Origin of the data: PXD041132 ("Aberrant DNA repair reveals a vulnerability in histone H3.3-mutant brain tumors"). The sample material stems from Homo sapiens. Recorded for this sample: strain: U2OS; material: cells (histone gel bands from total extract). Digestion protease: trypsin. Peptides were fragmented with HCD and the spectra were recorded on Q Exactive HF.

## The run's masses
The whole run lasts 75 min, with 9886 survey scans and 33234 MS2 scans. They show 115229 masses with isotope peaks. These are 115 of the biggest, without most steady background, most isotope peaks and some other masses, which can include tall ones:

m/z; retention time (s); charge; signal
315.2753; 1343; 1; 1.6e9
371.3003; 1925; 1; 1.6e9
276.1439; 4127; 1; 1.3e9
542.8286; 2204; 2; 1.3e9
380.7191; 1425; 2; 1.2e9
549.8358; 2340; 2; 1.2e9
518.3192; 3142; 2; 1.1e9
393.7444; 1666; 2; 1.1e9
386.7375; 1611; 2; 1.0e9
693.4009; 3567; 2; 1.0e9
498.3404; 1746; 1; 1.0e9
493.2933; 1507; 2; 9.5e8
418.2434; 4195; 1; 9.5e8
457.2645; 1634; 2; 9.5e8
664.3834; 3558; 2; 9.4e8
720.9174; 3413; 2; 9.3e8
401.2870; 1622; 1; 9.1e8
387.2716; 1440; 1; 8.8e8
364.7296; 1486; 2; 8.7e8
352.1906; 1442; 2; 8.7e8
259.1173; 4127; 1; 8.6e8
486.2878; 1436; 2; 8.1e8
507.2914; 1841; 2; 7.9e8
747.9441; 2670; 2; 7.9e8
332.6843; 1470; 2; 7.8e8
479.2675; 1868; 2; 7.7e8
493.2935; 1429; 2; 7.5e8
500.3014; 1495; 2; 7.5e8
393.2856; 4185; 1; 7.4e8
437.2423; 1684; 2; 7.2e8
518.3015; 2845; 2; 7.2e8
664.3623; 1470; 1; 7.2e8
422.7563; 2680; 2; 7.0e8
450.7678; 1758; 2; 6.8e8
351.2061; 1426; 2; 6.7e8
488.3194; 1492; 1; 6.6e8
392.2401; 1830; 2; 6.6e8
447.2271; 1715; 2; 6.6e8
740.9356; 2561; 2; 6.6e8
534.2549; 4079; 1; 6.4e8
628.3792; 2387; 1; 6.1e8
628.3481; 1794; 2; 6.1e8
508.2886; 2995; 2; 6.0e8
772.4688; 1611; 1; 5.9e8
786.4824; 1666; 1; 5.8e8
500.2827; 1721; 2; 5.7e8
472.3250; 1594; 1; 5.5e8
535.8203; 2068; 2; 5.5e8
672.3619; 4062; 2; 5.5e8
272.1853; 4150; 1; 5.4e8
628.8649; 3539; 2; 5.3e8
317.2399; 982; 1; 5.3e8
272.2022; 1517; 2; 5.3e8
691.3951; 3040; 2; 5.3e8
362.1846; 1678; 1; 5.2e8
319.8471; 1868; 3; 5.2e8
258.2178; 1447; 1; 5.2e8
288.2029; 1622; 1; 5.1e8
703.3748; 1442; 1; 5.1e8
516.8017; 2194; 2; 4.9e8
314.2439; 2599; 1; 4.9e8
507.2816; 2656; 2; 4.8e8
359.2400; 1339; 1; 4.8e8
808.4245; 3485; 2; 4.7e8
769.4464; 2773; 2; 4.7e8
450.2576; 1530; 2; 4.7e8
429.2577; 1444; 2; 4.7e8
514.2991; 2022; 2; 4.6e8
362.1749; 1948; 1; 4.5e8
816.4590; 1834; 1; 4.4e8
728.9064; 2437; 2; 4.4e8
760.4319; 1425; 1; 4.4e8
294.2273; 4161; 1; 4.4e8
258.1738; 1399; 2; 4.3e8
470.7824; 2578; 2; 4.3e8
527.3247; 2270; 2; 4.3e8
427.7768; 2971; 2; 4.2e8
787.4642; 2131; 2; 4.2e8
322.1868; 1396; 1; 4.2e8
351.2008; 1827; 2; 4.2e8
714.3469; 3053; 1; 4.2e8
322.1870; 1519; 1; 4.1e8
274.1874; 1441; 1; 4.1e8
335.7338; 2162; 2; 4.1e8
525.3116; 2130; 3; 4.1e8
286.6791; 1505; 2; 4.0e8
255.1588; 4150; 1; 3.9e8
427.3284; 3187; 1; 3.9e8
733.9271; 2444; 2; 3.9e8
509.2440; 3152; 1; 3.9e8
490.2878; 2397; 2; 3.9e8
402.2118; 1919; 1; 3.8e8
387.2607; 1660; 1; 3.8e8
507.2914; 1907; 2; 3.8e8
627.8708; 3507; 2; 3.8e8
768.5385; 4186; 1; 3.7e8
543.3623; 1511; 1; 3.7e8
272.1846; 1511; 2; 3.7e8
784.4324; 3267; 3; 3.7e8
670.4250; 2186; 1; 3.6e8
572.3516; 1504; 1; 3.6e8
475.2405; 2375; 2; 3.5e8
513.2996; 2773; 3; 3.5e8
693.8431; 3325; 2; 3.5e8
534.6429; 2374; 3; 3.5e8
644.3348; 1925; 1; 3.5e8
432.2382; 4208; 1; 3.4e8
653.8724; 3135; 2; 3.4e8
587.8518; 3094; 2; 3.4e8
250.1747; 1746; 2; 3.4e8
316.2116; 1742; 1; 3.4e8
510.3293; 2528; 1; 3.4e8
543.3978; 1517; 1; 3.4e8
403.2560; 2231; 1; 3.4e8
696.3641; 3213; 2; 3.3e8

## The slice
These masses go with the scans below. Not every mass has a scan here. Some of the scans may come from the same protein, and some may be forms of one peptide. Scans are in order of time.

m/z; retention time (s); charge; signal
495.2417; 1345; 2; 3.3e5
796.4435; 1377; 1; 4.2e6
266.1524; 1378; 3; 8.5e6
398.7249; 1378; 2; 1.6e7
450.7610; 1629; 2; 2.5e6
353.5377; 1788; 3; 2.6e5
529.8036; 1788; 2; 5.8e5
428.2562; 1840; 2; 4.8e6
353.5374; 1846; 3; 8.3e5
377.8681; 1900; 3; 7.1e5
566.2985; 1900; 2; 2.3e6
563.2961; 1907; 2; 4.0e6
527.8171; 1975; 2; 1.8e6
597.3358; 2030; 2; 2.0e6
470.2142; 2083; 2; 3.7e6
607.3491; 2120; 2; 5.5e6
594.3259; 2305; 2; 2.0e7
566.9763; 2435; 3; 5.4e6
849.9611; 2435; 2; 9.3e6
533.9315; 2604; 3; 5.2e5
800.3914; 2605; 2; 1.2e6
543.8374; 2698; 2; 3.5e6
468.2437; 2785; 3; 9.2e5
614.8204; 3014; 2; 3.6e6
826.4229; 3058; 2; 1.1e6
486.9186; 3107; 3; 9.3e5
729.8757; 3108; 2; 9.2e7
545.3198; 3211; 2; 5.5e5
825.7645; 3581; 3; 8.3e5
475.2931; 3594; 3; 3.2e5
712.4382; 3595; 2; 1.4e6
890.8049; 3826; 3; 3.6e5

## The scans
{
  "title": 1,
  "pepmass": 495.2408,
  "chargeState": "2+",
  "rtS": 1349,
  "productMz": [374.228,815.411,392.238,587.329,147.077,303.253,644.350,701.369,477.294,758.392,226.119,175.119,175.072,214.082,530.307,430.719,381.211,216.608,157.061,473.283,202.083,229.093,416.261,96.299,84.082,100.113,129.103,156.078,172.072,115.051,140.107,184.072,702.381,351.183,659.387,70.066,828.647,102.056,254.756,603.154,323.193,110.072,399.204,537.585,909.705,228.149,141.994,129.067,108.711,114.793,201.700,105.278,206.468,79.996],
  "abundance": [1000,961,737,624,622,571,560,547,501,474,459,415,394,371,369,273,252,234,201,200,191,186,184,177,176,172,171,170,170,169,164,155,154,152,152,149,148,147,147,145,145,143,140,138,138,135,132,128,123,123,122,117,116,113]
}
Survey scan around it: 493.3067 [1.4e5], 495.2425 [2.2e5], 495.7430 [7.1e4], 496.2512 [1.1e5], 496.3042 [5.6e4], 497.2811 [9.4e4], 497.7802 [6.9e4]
Top candidate: SSGGGGGGGGK[+56.0262]R (confidence 90%)
Peak labels:
y1+ 175.119
y3+ 416.261
y4+ 473.283
y5+ 530.307
y6+ 587.329
y7+ 644.350
y8+ 701.369
y8++ 351.183
y9+ 758.392
y10+ 815.411
b2+ 175.072
b2-H2O+ 157.061
b3-H2O+ 214.082
a2+ 147.077
internal GG 115.051
internal GGG 172.072
internal SGG-H2O 184.072
internal SGG 202.083
internal GGGG 229.093

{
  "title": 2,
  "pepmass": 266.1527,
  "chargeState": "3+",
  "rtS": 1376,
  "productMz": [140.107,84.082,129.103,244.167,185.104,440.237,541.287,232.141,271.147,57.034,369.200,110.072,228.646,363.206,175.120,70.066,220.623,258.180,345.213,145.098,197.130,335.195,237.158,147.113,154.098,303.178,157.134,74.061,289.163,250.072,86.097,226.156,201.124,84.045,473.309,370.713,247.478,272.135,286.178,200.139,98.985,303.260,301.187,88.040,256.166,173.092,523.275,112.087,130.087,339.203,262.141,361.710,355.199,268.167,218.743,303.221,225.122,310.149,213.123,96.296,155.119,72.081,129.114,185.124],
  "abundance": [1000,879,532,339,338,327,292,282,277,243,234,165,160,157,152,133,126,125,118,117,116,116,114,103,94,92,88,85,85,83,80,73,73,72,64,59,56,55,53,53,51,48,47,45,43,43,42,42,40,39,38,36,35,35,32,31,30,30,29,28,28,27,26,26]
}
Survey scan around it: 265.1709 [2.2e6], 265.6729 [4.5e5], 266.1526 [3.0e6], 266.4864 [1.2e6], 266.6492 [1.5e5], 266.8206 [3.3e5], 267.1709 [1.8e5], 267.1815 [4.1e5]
Top candidate: AK[+56.0262]TAHGR (confidence 90%)
Peak labels:
y1+ 175.120
y2+ 232.141
y3+ 369.200
y3++ 185.104
y4+ 440.237
y4++ 220.623
y5+ 541.287
y5++ 271.147
y6++ 363.206
b2+ 256.166
y5-H2O+ 523.275
y5-H2O++ 262.141
b3-H2O+ 339.203
immonium T 74.061
immonium H 110.072
immonium R-NH3 112.087
immonium R 129.114

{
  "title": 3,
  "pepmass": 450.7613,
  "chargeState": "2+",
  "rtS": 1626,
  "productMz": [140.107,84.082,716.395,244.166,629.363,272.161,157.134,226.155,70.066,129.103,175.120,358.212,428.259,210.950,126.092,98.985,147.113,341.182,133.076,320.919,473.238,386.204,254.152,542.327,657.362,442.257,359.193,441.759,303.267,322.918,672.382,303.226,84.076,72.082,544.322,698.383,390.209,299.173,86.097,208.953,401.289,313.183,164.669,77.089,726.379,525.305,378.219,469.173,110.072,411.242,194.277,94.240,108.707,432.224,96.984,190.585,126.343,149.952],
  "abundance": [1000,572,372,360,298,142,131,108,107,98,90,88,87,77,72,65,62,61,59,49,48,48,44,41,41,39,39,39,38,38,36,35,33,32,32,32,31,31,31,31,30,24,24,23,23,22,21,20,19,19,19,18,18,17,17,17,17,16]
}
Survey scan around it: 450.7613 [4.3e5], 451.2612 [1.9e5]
Top candidate: K[+56.0262]SSK[+56.0262]NPK (confidence 80%) or [+56.0262]-KSSK[+56.0262]NPK (confidence 10%)
Peak labels (best match):
y1+ 147.113
y2+ 244.166
y3+ 358.212
y4+ 542.327
y5+ 629.363
y6+ 716.395
b2+ 272.161
b3+ 359.193
b5+ 657.362
y1-H2O+ 129.103
y2-H2O+ 226.155
y6-H2O+ 698.383
b2-H2O+ 254.152
b3-H2O+ 341.182
b4-H2O+ 525.305
a1+ 157.134
prec-H2O++ 441.759
internal SK[+56.0262]N 386.204
internal SSK[+56.0262]N 473.238
immonium P 70.066
immonium K-NH3 84.082
prec-H2O++ 13C 442.257

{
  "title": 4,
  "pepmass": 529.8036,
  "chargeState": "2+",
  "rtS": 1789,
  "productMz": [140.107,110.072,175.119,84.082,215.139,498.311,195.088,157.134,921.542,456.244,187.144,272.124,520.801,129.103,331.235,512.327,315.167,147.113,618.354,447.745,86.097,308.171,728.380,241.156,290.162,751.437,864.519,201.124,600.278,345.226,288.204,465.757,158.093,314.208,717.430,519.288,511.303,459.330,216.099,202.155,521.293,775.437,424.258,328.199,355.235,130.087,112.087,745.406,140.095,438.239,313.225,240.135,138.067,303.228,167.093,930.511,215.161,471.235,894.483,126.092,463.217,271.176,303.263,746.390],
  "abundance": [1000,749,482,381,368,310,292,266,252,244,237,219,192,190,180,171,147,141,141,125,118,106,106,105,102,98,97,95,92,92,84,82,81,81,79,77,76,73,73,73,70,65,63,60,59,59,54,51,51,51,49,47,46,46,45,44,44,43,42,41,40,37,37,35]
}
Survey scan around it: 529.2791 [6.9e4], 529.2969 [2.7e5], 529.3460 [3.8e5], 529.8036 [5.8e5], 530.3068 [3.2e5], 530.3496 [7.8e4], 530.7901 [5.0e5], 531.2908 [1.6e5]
Top candidate: HGLYEKK[+56.0262]K (confidence 90%)
Peak labels:
y1+ 147.113
y2+ 331.235
y3+ 459.330
y5+ 751.437
y6+ 864.519
y7+ 921.542
b2+ 195.088
b3+ 308.171
b4+ 471.235
b5+ 600.278
b6+ 728.380
y1-H2O+ 129.103
y1-NH3+ 130.087
y2-H2O+ 313.225
y2-NH3+ 314.208
b3-H2O+ 290.162
b7-H2O+ 894.483
b7-H2O++ 447.745
a2+ 167.093
prec-H2O++ 520.801
prec-NH3++ 521.293
internal GLYE 463.217
immonium K-NH3 84.082
immonium L/I 86.097
immonium H 110.072

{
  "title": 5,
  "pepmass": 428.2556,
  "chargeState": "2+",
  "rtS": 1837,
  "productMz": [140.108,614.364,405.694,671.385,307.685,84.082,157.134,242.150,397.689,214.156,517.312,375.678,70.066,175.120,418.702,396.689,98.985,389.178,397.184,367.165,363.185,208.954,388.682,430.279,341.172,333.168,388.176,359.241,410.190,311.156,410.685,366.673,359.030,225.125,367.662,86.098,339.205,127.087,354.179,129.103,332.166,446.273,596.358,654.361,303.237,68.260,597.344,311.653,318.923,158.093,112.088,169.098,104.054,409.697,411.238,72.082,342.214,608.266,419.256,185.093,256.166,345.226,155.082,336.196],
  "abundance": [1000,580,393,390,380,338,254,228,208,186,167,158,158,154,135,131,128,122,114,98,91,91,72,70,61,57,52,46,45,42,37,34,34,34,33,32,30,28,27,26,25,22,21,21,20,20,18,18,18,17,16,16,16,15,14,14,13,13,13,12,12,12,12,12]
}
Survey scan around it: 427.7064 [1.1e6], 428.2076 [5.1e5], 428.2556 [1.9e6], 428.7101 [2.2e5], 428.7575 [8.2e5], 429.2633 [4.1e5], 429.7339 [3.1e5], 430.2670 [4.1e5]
Top candidate: K[+56.0262]GPSAK[+56.0262]R (confidence 70%) or [+56.0262]-KGPSAK[+56.0262]R (confidence 20%)
Peak labels (best match):
y1+ 175.120
y2+ 359.241
y3+ 430.279
y4+ 517.312
y5+ 614.364
y5++ 307.685
y6+ 671.385
y6++ 336.196
b2+ 242.150
b3+ 339.205
y1-NH3+ 158.093
y2-NH3+ 342.214
y5-H2O+ 596.358
y6-NH3+ 654.361
b2-NH3+ 225.125
a1+ 157.134
a2+ 214.156
prec-H2O++ 419.256
internal GP-CO 127.087
internal GP 155.082
internal PS 185.093
internal AK[+56.0262] 256.166
immonium P 70.066
immonium R-NH3 112.088

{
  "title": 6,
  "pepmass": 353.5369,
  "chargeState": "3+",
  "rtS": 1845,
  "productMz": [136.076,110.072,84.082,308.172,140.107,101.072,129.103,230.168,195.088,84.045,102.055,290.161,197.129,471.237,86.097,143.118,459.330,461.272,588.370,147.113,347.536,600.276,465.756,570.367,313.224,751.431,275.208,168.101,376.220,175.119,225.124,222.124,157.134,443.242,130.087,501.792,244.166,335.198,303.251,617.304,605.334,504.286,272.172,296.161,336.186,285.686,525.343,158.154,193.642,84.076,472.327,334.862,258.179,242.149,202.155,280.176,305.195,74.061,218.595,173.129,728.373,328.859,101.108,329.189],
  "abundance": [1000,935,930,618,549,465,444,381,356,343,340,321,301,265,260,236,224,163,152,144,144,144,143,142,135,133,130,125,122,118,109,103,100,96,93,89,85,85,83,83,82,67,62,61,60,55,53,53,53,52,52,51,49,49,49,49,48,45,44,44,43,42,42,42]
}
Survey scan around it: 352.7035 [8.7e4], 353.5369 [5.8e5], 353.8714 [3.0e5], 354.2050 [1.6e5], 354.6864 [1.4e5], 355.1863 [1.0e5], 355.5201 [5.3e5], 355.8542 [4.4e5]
The same neutral mass as scan 4, at another charge. A modification may sit on another residue here, which would move the fragments between the two sites. Recurring here: scan 4's b2+, b3+, b4+, b5+, y1+, y3+ and y5+.
Top candidate: HGLYEK[+56.0262]KK (confidence 60%) or HGLYEKK[+56.0262]K (confidence 30%)
Peak labels (best match):
y1+ 147.113
y1++ 74.061
y2+ 275.208
y3+ 459.330
y3++ 230.168
y4+ 588.370
y5+ 751.431
y5++ 376.220
y7++ 461.272
b2+ 195.088
b3+ 308.172
b4+ 471.237
b5+ 600.276
y1-H2O+ 129.103
y1-NH3+ 130.087
y2-NH3+ 258.179
y4-H2O+ 570.367
y4-H2O++ 285.686
b3-H2O+ 290.161
a3+ 280.176
a4+ 443.242
prec-H2O+++ 347.536
internal K[+56.0262]K 313.224
immonium E-H2O 84.045
immonium K-NH3 84.082
immonium L/I 86.097
immonium K 101.108
immonium E 102.055
immonium H 110.072
immonium Y 136.076

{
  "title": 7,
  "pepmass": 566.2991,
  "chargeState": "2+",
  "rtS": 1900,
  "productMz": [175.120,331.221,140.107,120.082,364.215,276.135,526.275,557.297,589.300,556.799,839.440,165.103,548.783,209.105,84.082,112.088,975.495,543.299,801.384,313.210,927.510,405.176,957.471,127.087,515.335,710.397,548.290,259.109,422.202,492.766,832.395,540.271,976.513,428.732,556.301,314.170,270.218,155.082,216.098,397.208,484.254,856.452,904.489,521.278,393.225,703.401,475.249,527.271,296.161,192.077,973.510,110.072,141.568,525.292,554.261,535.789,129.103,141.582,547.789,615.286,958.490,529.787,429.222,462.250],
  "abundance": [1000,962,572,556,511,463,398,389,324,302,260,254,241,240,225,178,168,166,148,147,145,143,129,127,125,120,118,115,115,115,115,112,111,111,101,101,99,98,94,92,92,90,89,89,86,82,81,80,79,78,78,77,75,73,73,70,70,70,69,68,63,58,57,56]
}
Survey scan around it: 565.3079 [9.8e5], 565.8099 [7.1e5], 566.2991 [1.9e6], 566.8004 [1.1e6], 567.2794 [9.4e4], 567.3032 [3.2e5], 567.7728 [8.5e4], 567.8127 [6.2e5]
Top candidate: FQEK[+56.0262]PDRR (confidence 90%)
Peak labels:
y1+ 175.120
y2+ 331.221
y4+ 543.299
y5++ 364.215
y6+ 856.452
y6++ 428.732
y7++ 492.766
b2+ 276.135
b3+ 405.176
b4+ 589.300
b6+ 801.384
b7+ 957.471
y2-H2O+ 313.210
y3-NH3+ 429.222
y4-H2O+ 525.292
y4-NH3+ 526.275
y5-NH3+ 710.397
y6-NH3+ 839.440
y7-NH3++ 484.254
b2-NH3+ 259.109
prec-H2O++ 557.297
internal EK[+56.0262]-H2O 296.161
internal EK[+56.0262] 314.170
internal K[+56.0262]PD 397.208
immonium R-NH3 112.088
immonium F 120.082

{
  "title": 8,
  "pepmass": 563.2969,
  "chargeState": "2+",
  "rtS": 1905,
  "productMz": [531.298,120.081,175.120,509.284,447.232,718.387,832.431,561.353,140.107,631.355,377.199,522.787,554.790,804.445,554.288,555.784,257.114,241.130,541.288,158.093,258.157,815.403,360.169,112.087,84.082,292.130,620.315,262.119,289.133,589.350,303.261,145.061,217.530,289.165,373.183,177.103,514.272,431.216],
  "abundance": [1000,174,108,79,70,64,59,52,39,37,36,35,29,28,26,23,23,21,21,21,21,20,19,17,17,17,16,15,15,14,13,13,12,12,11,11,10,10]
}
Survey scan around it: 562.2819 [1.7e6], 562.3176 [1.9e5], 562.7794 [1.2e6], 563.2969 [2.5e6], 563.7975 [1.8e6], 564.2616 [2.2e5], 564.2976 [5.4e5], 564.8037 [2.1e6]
Top candidate: TRK[+56.0262]FM[+15.9949]TNR (confidence 70%) or something else (confidence 30%)
Peak labels:
y1+ 175.120
y2+ 289.165
b2+ 258.157
b4+ 589.350
y1-NH3+ 158.093
y3-NH3+ 373.183
y5-CH4SO+ 620.315
b2-NH3+ 241.130
a4+ 561.353
prec-CH4SO++ 531.298
prec-H2O++ 554.288
prec-NH3++ 554.790
immonium R-NH3 112.087
immonium F 120.081

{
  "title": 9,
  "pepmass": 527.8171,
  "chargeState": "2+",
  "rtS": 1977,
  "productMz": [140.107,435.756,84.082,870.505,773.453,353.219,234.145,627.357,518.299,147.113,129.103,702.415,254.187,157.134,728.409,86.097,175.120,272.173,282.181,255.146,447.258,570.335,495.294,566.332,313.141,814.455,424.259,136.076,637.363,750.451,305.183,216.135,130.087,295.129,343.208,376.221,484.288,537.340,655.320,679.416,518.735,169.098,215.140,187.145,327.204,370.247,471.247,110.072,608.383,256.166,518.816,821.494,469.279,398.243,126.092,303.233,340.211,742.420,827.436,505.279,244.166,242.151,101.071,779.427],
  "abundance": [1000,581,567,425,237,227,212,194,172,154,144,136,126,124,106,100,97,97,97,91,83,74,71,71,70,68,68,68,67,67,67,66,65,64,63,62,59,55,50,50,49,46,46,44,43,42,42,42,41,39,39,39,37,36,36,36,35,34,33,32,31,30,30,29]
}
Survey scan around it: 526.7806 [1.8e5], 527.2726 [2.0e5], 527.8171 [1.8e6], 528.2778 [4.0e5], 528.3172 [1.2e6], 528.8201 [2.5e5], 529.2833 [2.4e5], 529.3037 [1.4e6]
Top candidate: [+56.0262]-KPAK[+56.0262]AAAASK (confidence 50%) or K[+56.0262]PAK[+56.0262]AAAASK (confidence 35%)
Peak labels (best match):
y1+ 147.113
y2+ 234.145
y3+ 305.183
y4+ 376.221
y5+ 447.258
y6+ 518.299
y7+ 702.415
y8+ 773.453
y9+ 870.505
y9++ 435.756
b2+ 282.181
b3+ 353.219
b4+ 537.340
b5+ 608.383
b6+ 679.416
b6++ 340.211
b7+ 750.451
b8+ 821.494
y1-H2O+ 129.103
y1-NH3+ 130.087
y2-H2O+ 216.135
a1+ 157.134
a2+ 254.187
prec-H2O++ 518.816
internal PA 169.098
internal AK[+56.0262] 256.166
internal AK[+56.0262]A 327.204
internal AK[+56.0262]AA 398.243
internal PAK[+56.0262]A 424.259
internal PAK[+56.0262]AA 495.294
internal PAK[+56.0262]AAA 566.332
immonium K-NH3 84.082

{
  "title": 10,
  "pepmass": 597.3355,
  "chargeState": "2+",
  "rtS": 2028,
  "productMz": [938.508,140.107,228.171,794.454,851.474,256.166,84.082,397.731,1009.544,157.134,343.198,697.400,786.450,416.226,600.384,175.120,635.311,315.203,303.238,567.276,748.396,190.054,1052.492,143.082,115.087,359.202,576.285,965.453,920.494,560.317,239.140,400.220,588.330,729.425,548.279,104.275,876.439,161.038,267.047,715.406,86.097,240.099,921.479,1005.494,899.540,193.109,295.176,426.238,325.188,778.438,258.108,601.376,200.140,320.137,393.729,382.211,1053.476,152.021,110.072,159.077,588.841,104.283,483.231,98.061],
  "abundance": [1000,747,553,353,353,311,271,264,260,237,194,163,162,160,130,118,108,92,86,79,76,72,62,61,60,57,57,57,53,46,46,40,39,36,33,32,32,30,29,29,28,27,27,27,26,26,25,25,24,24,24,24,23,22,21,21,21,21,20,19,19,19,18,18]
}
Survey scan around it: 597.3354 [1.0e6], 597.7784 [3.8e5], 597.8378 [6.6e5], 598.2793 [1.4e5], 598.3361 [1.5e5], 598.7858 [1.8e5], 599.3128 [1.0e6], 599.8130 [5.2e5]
Top candidate: K[+56.0262]ASGPPK[+56.0262]GPSR (confidence 90%)
Peak labels:
y1+ 175.120
y3+ 359.202
y4+ 416.226
y6+ 697.400
y7+ 794.454
y7++ 397.731
y8+ 851.474
y8++ 426.238
y9+ 938.508
y10+ 1009.544
b2+ 256.166
b3+ 343.198
b4+ 400.220
y9-H2O+ 920.494
y9-NH3+ 921.479
b2-NH3+ 239.140
b3-H2O+ 325.188
b4-H2O+ 382.211
a1+ 157.134
a2+ 228.171
a3+ 315.203
prec-H2O++ 588.330
internal AS 159.077

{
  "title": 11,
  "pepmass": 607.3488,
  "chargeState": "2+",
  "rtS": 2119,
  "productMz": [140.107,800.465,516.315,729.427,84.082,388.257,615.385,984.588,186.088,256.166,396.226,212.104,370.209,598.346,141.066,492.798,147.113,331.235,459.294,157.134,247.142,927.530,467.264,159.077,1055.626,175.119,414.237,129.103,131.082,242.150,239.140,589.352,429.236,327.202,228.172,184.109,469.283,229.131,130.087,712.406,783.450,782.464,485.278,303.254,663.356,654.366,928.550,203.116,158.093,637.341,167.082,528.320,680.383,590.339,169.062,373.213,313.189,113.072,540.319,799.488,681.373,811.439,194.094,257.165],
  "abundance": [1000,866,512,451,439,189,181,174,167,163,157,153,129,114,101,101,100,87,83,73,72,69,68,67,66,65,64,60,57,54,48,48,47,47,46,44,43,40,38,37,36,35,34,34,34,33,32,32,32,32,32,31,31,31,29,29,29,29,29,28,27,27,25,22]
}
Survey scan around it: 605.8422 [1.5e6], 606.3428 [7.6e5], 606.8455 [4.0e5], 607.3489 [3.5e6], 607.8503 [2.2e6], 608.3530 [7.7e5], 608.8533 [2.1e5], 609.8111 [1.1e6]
Top candidate: GTAK[+56.0262]ANVGAGK[+56.0262]K (confidence 90%)
Peak labels:
y1+ 147.113
y2+ 331.235
y3+ 388.257
y4+ 459.294
y5+ 516.315
y6+ 615.385
y7+ 729.427
y8+ 800.465
y9+ 984.588
y9++ 492.798
y10+ 1055.626
y10++ 528.320
b2+ 159.077
b4+ 414.237
b5+ 485.278
y1-H2O+ 129.103
y1-NH3+ 130.087
y7-NH3+ 712.406
b2-H2O+ 141.066
b3-H2O+ 212.104
b4-H2O+ 396.226
b5-H2O+ 467.264
a2+ 131.082
prec-H2O++ 598.346
internal AN-CO 158.093
internal AN 186.088
internal AK[+56.0262]-CO 228.172
internal GK[+56.0262] 242.150
internal AK[+56.0262] 256.166
internal AGK[+56.0262] 313.189
internal AK[+56.0262]A 327.202
internal K[+56.0262]AN 370.209
immonium K-NH3 84.082

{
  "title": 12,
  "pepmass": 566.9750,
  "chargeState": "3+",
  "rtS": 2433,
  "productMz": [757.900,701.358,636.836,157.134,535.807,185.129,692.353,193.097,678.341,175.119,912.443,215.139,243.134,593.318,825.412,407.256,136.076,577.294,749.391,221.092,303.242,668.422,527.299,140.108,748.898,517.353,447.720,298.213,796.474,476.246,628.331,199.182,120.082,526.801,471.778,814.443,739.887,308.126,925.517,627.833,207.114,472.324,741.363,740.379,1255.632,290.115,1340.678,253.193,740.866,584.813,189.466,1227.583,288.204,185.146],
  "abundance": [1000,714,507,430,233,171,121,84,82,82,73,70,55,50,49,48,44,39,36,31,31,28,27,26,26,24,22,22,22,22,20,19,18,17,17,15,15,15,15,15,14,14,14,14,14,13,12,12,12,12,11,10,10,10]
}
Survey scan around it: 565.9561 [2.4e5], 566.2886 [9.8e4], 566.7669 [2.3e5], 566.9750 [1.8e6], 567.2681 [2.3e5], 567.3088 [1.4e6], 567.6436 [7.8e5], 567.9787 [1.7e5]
Top candidate: AIIESDQEQGRK[+56.0262]LR (confidence 90%)
Peak labels:
y1+ 175.119
y2+ 288.204
y3+ 472.324
y6++ 407.256
y7++ 471.778
y8++ 535.807
y9++ 593.318
y10++ 636.836
y11++ 701.358
y12++ 757.900
y13++ 814.443
b2+ 185.129
b3+ 298.213
y5-NH3+ 668.422
y6-NH3+ 796.474
y7-NH3+ 925.517
y8-H2O++ 526.801
y9-NH3++ 584.813
y10-NH3+ 1255.632
y10-H2O++ 627.833
y11-H2O++ 692.353
y12-H2O++ 748.898
y12-NH3++ 749.391
a2+ 157.134
internal IE-CO 215.139
internal IE 243.134
y10-H2O++ 13C 628.331

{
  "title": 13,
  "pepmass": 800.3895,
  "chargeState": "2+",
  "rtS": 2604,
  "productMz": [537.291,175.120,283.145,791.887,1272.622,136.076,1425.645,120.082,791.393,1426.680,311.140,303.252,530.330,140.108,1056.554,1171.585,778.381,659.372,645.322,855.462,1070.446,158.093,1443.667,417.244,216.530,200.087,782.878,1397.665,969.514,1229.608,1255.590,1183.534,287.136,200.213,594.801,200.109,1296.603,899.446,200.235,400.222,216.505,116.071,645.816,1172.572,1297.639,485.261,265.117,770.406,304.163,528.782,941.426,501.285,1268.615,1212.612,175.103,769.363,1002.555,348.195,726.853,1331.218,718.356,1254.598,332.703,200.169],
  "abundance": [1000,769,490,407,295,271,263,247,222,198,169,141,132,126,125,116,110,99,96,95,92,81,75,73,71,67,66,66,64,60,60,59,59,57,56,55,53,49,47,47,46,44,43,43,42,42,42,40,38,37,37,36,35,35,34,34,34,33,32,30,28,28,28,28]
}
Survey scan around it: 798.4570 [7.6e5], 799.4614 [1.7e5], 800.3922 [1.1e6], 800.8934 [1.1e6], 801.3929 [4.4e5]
Top candidate: FYTDSNGREILER (confidence 99%)
Peak labels:
y1+ 175.120
y2+ 304.163
y3+ 417.244
y4+ 530.330
y5+ 659.372
y9++ 537.291
y10++ 594.801
y11++ 645.322
y12++ 726.853
b2+ 311.140
b8+ 941.426
b9+ 1070.446
b10+ 1183.534
b11+ 1296.603
b12+ 1425.645
y1-NH3+ 158.093
y2-NH3+ 287.136
y3-NH3+ 400.222
y7-NH3+ 855.462
y8-NH3+ 969.514
y8-NH3++ 485.261
y9-NH3+ 1056.554
y9-NH3++ 528.782
y10-NH3+ 1171.585
y11-NH3+ 1272.622
y12-NH3++ 718.356
a2+ 283.145
a12+ 1397.665
prec-H2O++ 791.393
prec-NH3++ 791.887
internal YT 265.117
immonium F 120.082
immonium Y 136.076

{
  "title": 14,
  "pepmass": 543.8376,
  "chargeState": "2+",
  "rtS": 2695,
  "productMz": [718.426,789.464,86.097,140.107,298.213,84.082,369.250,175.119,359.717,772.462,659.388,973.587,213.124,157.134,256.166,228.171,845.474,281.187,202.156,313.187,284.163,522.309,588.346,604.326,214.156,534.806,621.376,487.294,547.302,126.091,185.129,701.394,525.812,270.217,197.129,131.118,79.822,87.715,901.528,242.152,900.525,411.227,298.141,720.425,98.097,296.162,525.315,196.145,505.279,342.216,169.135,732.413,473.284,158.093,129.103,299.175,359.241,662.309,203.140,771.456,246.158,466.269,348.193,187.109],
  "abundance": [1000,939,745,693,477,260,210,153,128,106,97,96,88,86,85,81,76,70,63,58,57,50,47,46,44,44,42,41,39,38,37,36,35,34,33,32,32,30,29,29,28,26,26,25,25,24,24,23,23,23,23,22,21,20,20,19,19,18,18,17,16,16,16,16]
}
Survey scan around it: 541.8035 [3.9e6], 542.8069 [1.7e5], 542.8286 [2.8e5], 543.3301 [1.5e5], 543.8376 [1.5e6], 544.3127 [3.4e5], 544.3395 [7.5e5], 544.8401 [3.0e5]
Top candidate: IK[+56.0262]APVYK[+56.0262]R (confidence 90%)
Peak labels:
y1+ 175.119
y2+ 359.241
y3+ 522.309
y4+ 621.376
y5+ 718.426
y5++ 359.717
y6+ 789.464
y7+ 973.587
y7++ 487.294
b2+ 298.213
b3+ 369.250
y1-NH3+ 158.093
y2-NH3+ 342.216
y3-NH3+ 505.279
y5-NH3+ 701.394
b2-NH3+ 281.187
a2+ 270.217
internal PV-CO 169.135
internal PV 197.129
internal K[+56.0262]A-CO 228.171
internal K[+56.0262]A 256.166
internal YK[+56.0262] 348.193
immonium L/I 86.097

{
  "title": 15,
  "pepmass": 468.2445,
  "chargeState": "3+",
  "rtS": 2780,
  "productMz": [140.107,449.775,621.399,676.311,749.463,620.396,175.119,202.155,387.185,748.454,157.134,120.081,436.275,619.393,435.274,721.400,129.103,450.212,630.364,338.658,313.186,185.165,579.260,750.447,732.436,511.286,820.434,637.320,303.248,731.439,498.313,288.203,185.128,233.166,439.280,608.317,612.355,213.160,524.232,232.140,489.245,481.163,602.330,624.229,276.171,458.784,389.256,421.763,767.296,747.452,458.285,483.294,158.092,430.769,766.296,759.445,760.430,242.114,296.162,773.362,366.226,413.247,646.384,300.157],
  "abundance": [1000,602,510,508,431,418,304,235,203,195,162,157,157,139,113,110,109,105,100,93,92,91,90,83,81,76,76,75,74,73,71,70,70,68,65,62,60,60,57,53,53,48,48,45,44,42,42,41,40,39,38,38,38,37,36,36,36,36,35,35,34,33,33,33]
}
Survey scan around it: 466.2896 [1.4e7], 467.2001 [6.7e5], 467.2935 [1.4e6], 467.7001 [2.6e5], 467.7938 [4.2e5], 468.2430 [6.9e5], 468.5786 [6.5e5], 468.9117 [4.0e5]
Top candidate: FKIPGSPPESMGR (confidence 99%)
Peak labels:
y1+ 175.119
y2+ 232.140
y4+ 450.212
y5+ 579.260
y6+ 676.311
y6++ 338.658
y7+ 773.362
y7++ 387.185
b2+ 276.171
b3+ 389.256
b6+ 630.364
y1-NH3+ 158.092
b6-H2O+ 612.355
internal PGS 242.114
immonium F 120.081

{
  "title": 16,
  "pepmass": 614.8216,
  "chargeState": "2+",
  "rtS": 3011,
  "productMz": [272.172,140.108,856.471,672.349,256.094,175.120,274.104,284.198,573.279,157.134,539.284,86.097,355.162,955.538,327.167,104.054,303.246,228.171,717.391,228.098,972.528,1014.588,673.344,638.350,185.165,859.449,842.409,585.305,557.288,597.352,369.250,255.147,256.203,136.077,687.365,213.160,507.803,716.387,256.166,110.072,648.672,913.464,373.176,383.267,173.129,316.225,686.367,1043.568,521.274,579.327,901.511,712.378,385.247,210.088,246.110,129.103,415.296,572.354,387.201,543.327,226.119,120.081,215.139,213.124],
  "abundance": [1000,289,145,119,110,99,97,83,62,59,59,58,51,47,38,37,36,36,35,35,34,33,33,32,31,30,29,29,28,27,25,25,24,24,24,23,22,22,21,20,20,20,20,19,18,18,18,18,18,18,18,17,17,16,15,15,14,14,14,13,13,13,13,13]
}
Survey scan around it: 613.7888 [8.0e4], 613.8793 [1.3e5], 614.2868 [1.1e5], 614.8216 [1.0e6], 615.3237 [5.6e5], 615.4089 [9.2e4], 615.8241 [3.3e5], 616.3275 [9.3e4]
Top candidate: DGTVK[+56.0262]VWDPR (confidence 90%)
Peak labels:
y1+ 175.120
y2+ 272.172
y3+ 387.201
y4+ 573.279
y5+ 672.349
y6+ 856.471
y7+ 955.538
b3+ 274.104
b4+ 373.176
y2-NH3+ 255.147
b3-H2O+ 256.094
b4-H2O+ 355.162
b5-H2O+ 539.284
b6-H2O+ 638.350
a3+ 246.110
internal VK[+56.0262]-CO 256.203
internal VK[+56.0262] 284.198
internal VK[+56.0262]V 383.267
internal TVK[+56.0262] 385.247
internal K[+56.0262]VWD 585.305

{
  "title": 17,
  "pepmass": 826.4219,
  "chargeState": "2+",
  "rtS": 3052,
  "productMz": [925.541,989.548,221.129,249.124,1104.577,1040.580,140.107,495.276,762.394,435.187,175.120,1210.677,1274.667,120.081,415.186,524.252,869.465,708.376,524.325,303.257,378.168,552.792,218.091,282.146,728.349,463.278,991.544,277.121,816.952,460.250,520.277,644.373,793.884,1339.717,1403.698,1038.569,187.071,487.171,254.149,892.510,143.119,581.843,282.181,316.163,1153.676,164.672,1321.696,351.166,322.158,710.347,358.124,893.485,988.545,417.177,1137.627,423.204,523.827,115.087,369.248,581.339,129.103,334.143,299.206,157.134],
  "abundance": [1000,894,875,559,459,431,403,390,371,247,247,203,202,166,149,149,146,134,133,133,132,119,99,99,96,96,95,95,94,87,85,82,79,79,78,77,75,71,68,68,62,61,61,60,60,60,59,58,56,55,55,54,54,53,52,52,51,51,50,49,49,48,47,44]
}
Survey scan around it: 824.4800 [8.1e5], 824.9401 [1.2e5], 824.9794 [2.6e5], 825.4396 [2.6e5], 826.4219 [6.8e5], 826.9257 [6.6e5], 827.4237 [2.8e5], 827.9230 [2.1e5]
Top candidate: TFEGIDPK[+56.0262]K[+56.0262]TTM[+15.9949]R (confidence 90%)
Peak labels:
y1+ 175.120
y2+ 322.158
y3+ 423.204
y4+ 524.252
y5+ 708.376
y7+ 989.548
y7++ 495.276
y8+ 1104.577
y8++ 552.792
y10+ 1274.667
b2+ 249.124
b3+ 378.168
b4+ 435.187
y4-CH4SO+ 460.250
y5-CH4SO+ 644.373
y7-CH4SO++ 463.278
y8-CH4SO+ 1040.580
y10-CH4SO+ 1210.677
b4-H2O+ 417.177
a2+ 221.129
internal EG 187.071
internal FE 277.121
internal PK[+56.0262] 282.181
internal FEG 334.143
internal K[+56.0262]K[+56.0262] 369.248
internal EGID 415.186
immonium F 120.081

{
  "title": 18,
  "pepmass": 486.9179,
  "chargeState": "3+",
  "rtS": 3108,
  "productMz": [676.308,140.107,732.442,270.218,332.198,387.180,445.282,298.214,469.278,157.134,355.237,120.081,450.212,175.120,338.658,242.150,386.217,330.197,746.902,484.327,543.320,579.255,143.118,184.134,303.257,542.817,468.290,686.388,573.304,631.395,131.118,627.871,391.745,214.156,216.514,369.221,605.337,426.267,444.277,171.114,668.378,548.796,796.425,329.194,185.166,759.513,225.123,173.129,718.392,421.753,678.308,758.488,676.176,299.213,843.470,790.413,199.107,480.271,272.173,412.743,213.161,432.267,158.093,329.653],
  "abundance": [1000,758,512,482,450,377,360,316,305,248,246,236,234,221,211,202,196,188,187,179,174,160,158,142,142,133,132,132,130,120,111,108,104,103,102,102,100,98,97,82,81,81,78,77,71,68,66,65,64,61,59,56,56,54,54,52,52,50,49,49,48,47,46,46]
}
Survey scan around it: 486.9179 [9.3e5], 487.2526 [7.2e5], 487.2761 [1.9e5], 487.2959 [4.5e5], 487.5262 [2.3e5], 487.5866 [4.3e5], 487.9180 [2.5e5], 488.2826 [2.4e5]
Compared with scan 15, the neutral mass is about 56.02 Da heavier. The peaks in common include scan 15's y1+, y4+, y5+, y6+, y6++ and y7++. Shifted by that mass: scan 15's b2+ to 332.198, b3+ to 445.282, b6+ to 686.388.
Top candidate: FK[+56.0262]IPGSPPESMGR (confidence 90%)
Peak labels:
y1+ 175.120
y4+ 450.212
y5+ 579.255
y6+ 676.308
y6++ 338.658
y7++ 387.180
b2+ 332.198
b3+ 445.282
b6+ 686.388
b10++ 548.796
y1-NH3+ 158.093
y6-H2O++ 329.653
b6-H2O+ 668.378
immonium F 120.081

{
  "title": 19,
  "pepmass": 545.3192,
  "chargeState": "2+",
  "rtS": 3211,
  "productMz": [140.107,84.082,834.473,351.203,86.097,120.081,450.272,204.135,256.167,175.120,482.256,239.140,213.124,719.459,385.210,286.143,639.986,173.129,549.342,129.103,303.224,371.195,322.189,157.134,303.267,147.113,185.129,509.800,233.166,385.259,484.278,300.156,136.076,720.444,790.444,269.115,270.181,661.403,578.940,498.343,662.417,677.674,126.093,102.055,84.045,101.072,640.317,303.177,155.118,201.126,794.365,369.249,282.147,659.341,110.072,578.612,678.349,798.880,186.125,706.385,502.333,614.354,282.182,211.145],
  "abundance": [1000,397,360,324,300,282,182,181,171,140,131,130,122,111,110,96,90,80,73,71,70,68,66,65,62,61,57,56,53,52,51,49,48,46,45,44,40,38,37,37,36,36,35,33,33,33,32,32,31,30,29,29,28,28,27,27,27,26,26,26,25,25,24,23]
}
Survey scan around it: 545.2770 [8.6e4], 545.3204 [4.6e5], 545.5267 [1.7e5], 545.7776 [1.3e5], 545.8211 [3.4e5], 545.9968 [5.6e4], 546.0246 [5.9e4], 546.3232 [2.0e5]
Top candidate: AK[+56.0262]DGLVVFGK (confidence 90%)
Peak labels:
y1+ 147.113
y2+ 204.135
y3+ 351.203
y4+ 450.272
y5+ 549.342
y6+ 662.417
y8+ 834.473
y9++ 509.800
b2+ 256.167
b3+ 371.195
y1-H2O+ 129.103
y2-H2O+ 186.125
b2-NH3+ 239.140
internal GLV 270.181
internal DGL 286.143
internal GLVV 369.249
internal DGLV 385.210
immonium K-NH3 84.082
immonium L/I 86.097
immonium F 120.081

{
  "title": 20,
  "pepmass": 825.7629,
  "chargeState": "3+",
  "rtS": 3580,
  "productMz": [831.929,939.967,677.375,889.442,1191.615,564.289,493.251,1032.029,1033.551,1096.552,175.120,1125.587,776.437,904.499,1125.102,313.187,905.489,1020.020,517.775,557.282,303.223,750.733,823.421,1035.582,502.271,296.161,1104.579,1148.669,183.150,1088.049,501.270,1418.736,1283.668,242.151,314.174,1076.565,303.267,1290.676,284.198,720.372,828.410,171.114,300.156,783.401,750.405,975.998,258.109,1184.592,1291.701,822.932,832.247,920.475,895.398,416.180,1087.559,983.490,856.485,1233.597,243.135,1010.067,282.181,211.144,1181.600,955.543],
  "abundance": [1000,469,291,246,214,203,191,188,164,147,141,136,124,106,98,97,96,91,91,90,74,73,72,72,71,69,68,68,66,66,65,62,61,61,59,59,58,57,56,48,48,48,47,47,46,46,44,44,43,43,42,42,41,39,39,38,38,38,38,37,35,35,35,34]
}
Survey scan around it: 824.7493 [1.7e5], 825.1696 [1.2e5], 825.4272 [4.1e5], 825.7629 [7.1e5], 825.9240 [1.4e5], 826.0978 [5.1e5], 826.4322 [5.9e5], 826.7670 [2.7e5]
Top candidate: LGIEK[+56.0262]TDPTTLTDEEINRFAR (confidence 90%)
Peak labels:
y1+ 175.120
y8++ 517.775
y13++ 783.401
y14++ 831.929
y15++ 889.442
y16++ 939.967
y17++ 1032.029
y18++ 1096.552
y20++ 1181.600
b2+ 171.114
b3+ 284.198
y10-NH3+ 1233.597
y14-H2O++ 822.932
y14-NH3++ 823.421
internal IE 243.135
internal EK[+56.0262]-H2O 296.161
internal GIE 300.156
internal EK[+56.0262] 314.174

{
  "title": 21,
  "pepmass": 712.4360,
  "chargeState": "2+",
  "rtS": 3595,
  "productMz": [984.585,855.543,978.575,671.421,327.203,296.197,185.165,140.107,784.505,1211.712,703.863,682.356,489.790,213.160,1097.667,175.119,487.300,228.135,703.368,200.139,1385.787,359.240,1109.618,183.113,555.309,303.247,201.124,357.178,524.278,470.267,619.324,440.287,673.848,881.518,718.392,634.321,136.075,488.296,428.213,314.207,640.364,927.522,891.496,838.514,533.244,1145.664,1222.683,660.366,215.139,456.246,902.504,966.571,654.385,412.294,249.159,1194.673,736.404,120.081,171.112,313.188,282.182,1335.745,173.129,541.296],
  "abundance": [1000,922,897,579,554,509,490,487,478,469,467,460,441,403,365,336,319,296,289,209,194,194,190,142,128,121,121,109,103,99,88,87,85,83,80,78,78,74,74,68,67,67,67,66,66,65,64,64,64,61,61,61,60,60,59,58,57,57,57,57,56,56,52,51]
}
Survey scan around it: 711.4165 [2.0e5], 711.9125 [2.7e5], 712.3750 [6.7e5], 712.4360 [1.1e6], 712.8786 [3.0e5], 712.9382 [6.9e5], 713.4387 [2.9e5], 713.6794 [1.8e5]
Top candidate: VLNLEALK[+56.0262]QK[+56.0262]R (confidence 90%)
Peak labels:
y1+ 175.119
y2+ 359.240
y3+ 487.300
y4+ 671.421
y5+ 784.505
y6+ 855.543
y7+ 984.585
y8+ 1097.667
y9+ 1211.712
b2+ 213.160
b3+ 327.203
b4+ 440.287
b6+ 640.364
y6-NH3+ 838.514
y7-H2O+ 966.571
a2+ 185.165
a4+ 412.294
internal LN-CO 200.139
internal LN 228.135
internal K[+56.0262]Q 313.188
internal NLE 357.178
internal NLEA 428.213

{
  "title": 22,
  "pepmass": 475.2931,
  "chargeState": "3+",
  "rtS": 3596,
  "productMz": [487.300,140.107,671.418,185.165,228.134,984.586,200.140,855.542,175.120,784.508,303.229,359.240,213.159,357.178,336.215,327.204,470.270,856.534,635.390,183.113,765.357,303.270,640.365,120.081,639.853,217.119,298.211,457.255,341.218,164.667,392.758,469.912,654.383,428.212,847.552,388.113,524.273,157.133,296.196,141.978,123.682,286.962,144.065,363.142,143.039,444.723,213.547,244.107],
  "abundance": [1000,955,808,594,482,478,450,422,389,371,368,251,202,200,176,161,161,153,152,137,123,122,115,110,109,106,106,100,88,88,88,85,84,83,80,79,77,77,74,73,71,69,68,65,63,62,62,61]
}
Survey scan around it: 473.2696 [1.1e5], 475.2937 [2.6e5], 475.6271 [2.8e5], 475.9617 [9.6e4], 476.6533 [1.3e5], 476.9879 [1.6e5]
Same neutral mass as scan 21, in a different charge state and at about the same time. The peaks in common include scan 21's b6+, y1+, y2+, y3+, y4+, y5+, y6+ and y7+.
Top candidate: VLNLEALK[+56.0262]QK[+56.0262]R (confidence 90%)
Peak labels:
y1+ 175.120
y2+ 359.240
y3+ 487.300
y4+ 671.418
y4++ 336.215
y5+ 784.508
y5++ 392.758
y6+ 855.542
y7+ 984.586
b2+ 213.159
b3+ 327.204
b6+ 640.365
y3-NH3+ 470.270
a2+ 185.165
internal LN-CO 200.140
internal LN 228.134
internal LK[+56.0262] 298.211
internal LNL 341.218
internal NLE 357.178
internal NLEA 428.212

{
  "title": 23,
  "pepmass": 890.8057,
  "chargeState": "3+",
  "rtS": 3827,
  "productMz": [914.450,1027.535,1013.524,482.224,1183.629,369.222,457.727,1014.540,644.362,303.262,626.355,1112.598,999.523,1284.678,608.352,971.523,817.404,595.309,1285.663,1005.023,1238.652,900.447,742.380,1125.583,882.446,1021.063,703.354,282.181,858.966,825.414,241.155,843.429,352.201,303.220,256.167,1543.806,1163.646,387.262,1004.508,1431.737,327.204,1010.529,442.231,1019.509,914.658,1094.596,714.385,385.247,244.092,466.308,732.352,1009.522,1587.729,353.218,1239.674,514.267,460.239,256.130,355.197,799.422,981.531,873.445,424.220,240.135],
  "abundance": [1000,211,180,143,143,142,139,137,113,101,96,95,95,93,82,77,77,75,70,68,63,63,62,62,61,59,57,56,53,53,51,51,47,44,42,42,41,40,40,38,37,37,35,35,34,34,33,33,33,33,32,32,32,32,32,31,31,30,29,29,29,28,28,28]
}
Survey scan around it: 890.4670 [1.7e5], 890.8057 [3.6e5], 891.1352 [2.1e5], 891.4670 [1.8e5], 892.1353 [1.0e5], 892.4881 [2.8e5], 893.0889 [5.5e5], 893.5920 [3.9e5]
Top candidate: ASTSLK[+56.0262]PPTADLFTGVLPNGYNPPR as its M+1 isotope (confidence 90%)
Peak labels:
y3+ 369.222
y6+ 703.354
y7+ 817.404
y8+ 914.450
y8++ 457.727
y9+ 1027.535
y9++ 514.267
y11+ 1183.629
y12+ 1284.678
y13+ 1431.737
y19++ 1013.524
b5+ 460.239
b6+ 644.362
b11+ 1125.583
b12+ 1238.652
b15+ 1543.806
y3-NH3+ 352.201
y19-H2O++ 1004.508
y19-NH3++ 1005.023
b5-H2O+ 442.231
b6-H2O+ 626.355
internal K[+56.0262]P 282.181
internal SLK[+56.0262] 385.247
internal PPTAD 482.224
internal PPTADL 595.309

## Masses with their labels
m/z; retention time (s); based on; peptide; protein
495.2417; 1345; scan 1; SSGGGGGGGGK[+56.0262]R; AFG3L2
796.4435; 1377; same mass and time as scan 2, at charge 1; AK[+56.0262]TAHGR; EBNA1BP2
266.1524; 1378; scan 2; AK[+56.0262]TAHGR; EBNA1BP2
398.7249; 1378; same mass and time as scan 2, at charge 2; AK[+56.0262]TAHGR; EBNA1BP2
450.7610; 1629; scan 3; K[+56.0262]SSK[+56.0262]NPK (site uncertain); H1-1
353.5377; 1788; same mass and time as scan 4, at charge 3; HGLYEKK[+56.0262]K; RPS24
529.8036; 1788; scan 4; HGLYEKK[+56.0262]K; RPS24
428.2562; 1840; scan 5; K[+56.0262]GPSAK[+56.0262]R (site uncertain); EBNA1BP2
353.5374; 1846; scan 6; HGLYEK[+56.0262]KK (site uncertain); RPS24
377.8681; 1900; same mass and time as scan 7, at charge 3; FQEK[+56.0262]PDRR; SCRN1
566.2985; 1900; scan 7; FQEK[+56.0262]PDRR; SCRN1
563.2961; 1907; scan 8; TRK[+56.0262]FM[+15.9949]TNR (uncertain); RPS24, if the peptide is right
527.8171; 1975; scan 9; [+56.0262]-KPAK[+56.0262]AAAASK (site uncertain); H1-1
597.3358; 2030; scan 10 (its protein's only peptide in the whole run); K[+56.0262]ASGPPK[+56.0262]GPSR; CRIP2 (rests on one peptide)
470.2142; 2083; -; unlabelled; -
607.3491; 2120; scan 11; GTAK[+56.0262]ANVGAGK[+56.0262]K; RPS24
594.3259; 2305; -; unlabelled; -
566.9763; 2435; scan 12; AIIESDQEQGRK[+56.0262]LR; SCRN1
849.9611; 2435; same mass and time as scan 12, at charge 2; AIIESDQEQGRK[+56.0262]LR; SCRN1
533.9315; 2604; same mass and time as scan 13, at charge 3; FYTDSNGREILER; MAN2B1
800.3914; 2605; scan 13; FYTDSNGREILER; MAN2B1
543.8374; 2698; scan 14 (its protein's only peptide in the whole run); IK[+56.0262]APVYK[+56.0262]R; FARSB (rests on one peptide)
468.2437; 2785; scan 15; FKIPGSPPESMGR; GDI2
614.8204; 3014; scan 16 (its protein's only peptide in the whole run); DGTVK[+56.0262]VWDPR; DNAAF10 (rests on one peptide)
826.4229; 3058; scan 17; TFEGIDPK[+56.0262]K[+56.0262]TTM[+15.9949]R; GDI2
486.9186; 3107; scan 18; FK[+56.0262]IPGSPPESMGR; GDI2
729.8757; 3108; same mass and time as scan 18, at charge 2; FK[+56.0262]IPGSPPESMGR; GDI2
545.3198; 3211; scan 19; AK[+56.0262]DGLVVFGK; SCRN1
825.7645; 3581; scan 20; LGIEK[+56.0262]TDPTTLTDEEINRFAR; MTHFD1
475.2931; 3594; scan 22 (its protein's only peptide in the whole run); VLNLEALK[+56.0262]QK[+56.0262]R; DENND10 (or a close relative) (rests on one peptide)
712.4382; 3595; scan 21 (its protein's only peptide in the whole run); VLNLEALK[+56.0262]QK[+56.0262]R; DENND10 (or a close relative) (rests on one peptide)
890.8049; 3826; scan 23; ASTSLK[+56.0262]PPTADLFTGVLPNGYNPPR as its M+1 isotope; MAN2B1

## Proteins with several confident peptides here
- Scans 2 and 5: 2 peptides of Probable rRNA-processing protein EBP2 (EBNA1BP2, Q99848). These scans cover residues 235-241 and 273-279 of its 306 residues.
- Scans 3 and 9: 2 peptides of Histone H1.1 (H1-1, Q02539). These scans cover residues 26-35 and 164-170 of its 215 residues.
- Scans 4, 6 and 11: 2 peptides of Small ribosomal subunit protein eS24 (RPS24, P62847). These scans cover residues 94-101 and 119-130 of its 133 residues. Scan 8 may belong here too.
- Scans 7, 12 and 19: 3 peptides of Secernin-1 (SCRN1, Q12765). These scans cover residues 17-26, 337-344 and 356-369 of its 414 residues.
- Scans 13 and 23: 2 peptides of Lysosomal alpha-mannosidase (MAN2B1, O00754). These scans cover residues 241-265 and 743-755 of its 1011 residues.
- Scans 15, 17 and 18: 2 peptides of Rab GDP dissociation inhibitor beta (GDI2, P50395). These scans cover residues 56-68 and 157-169 of its 445 residues.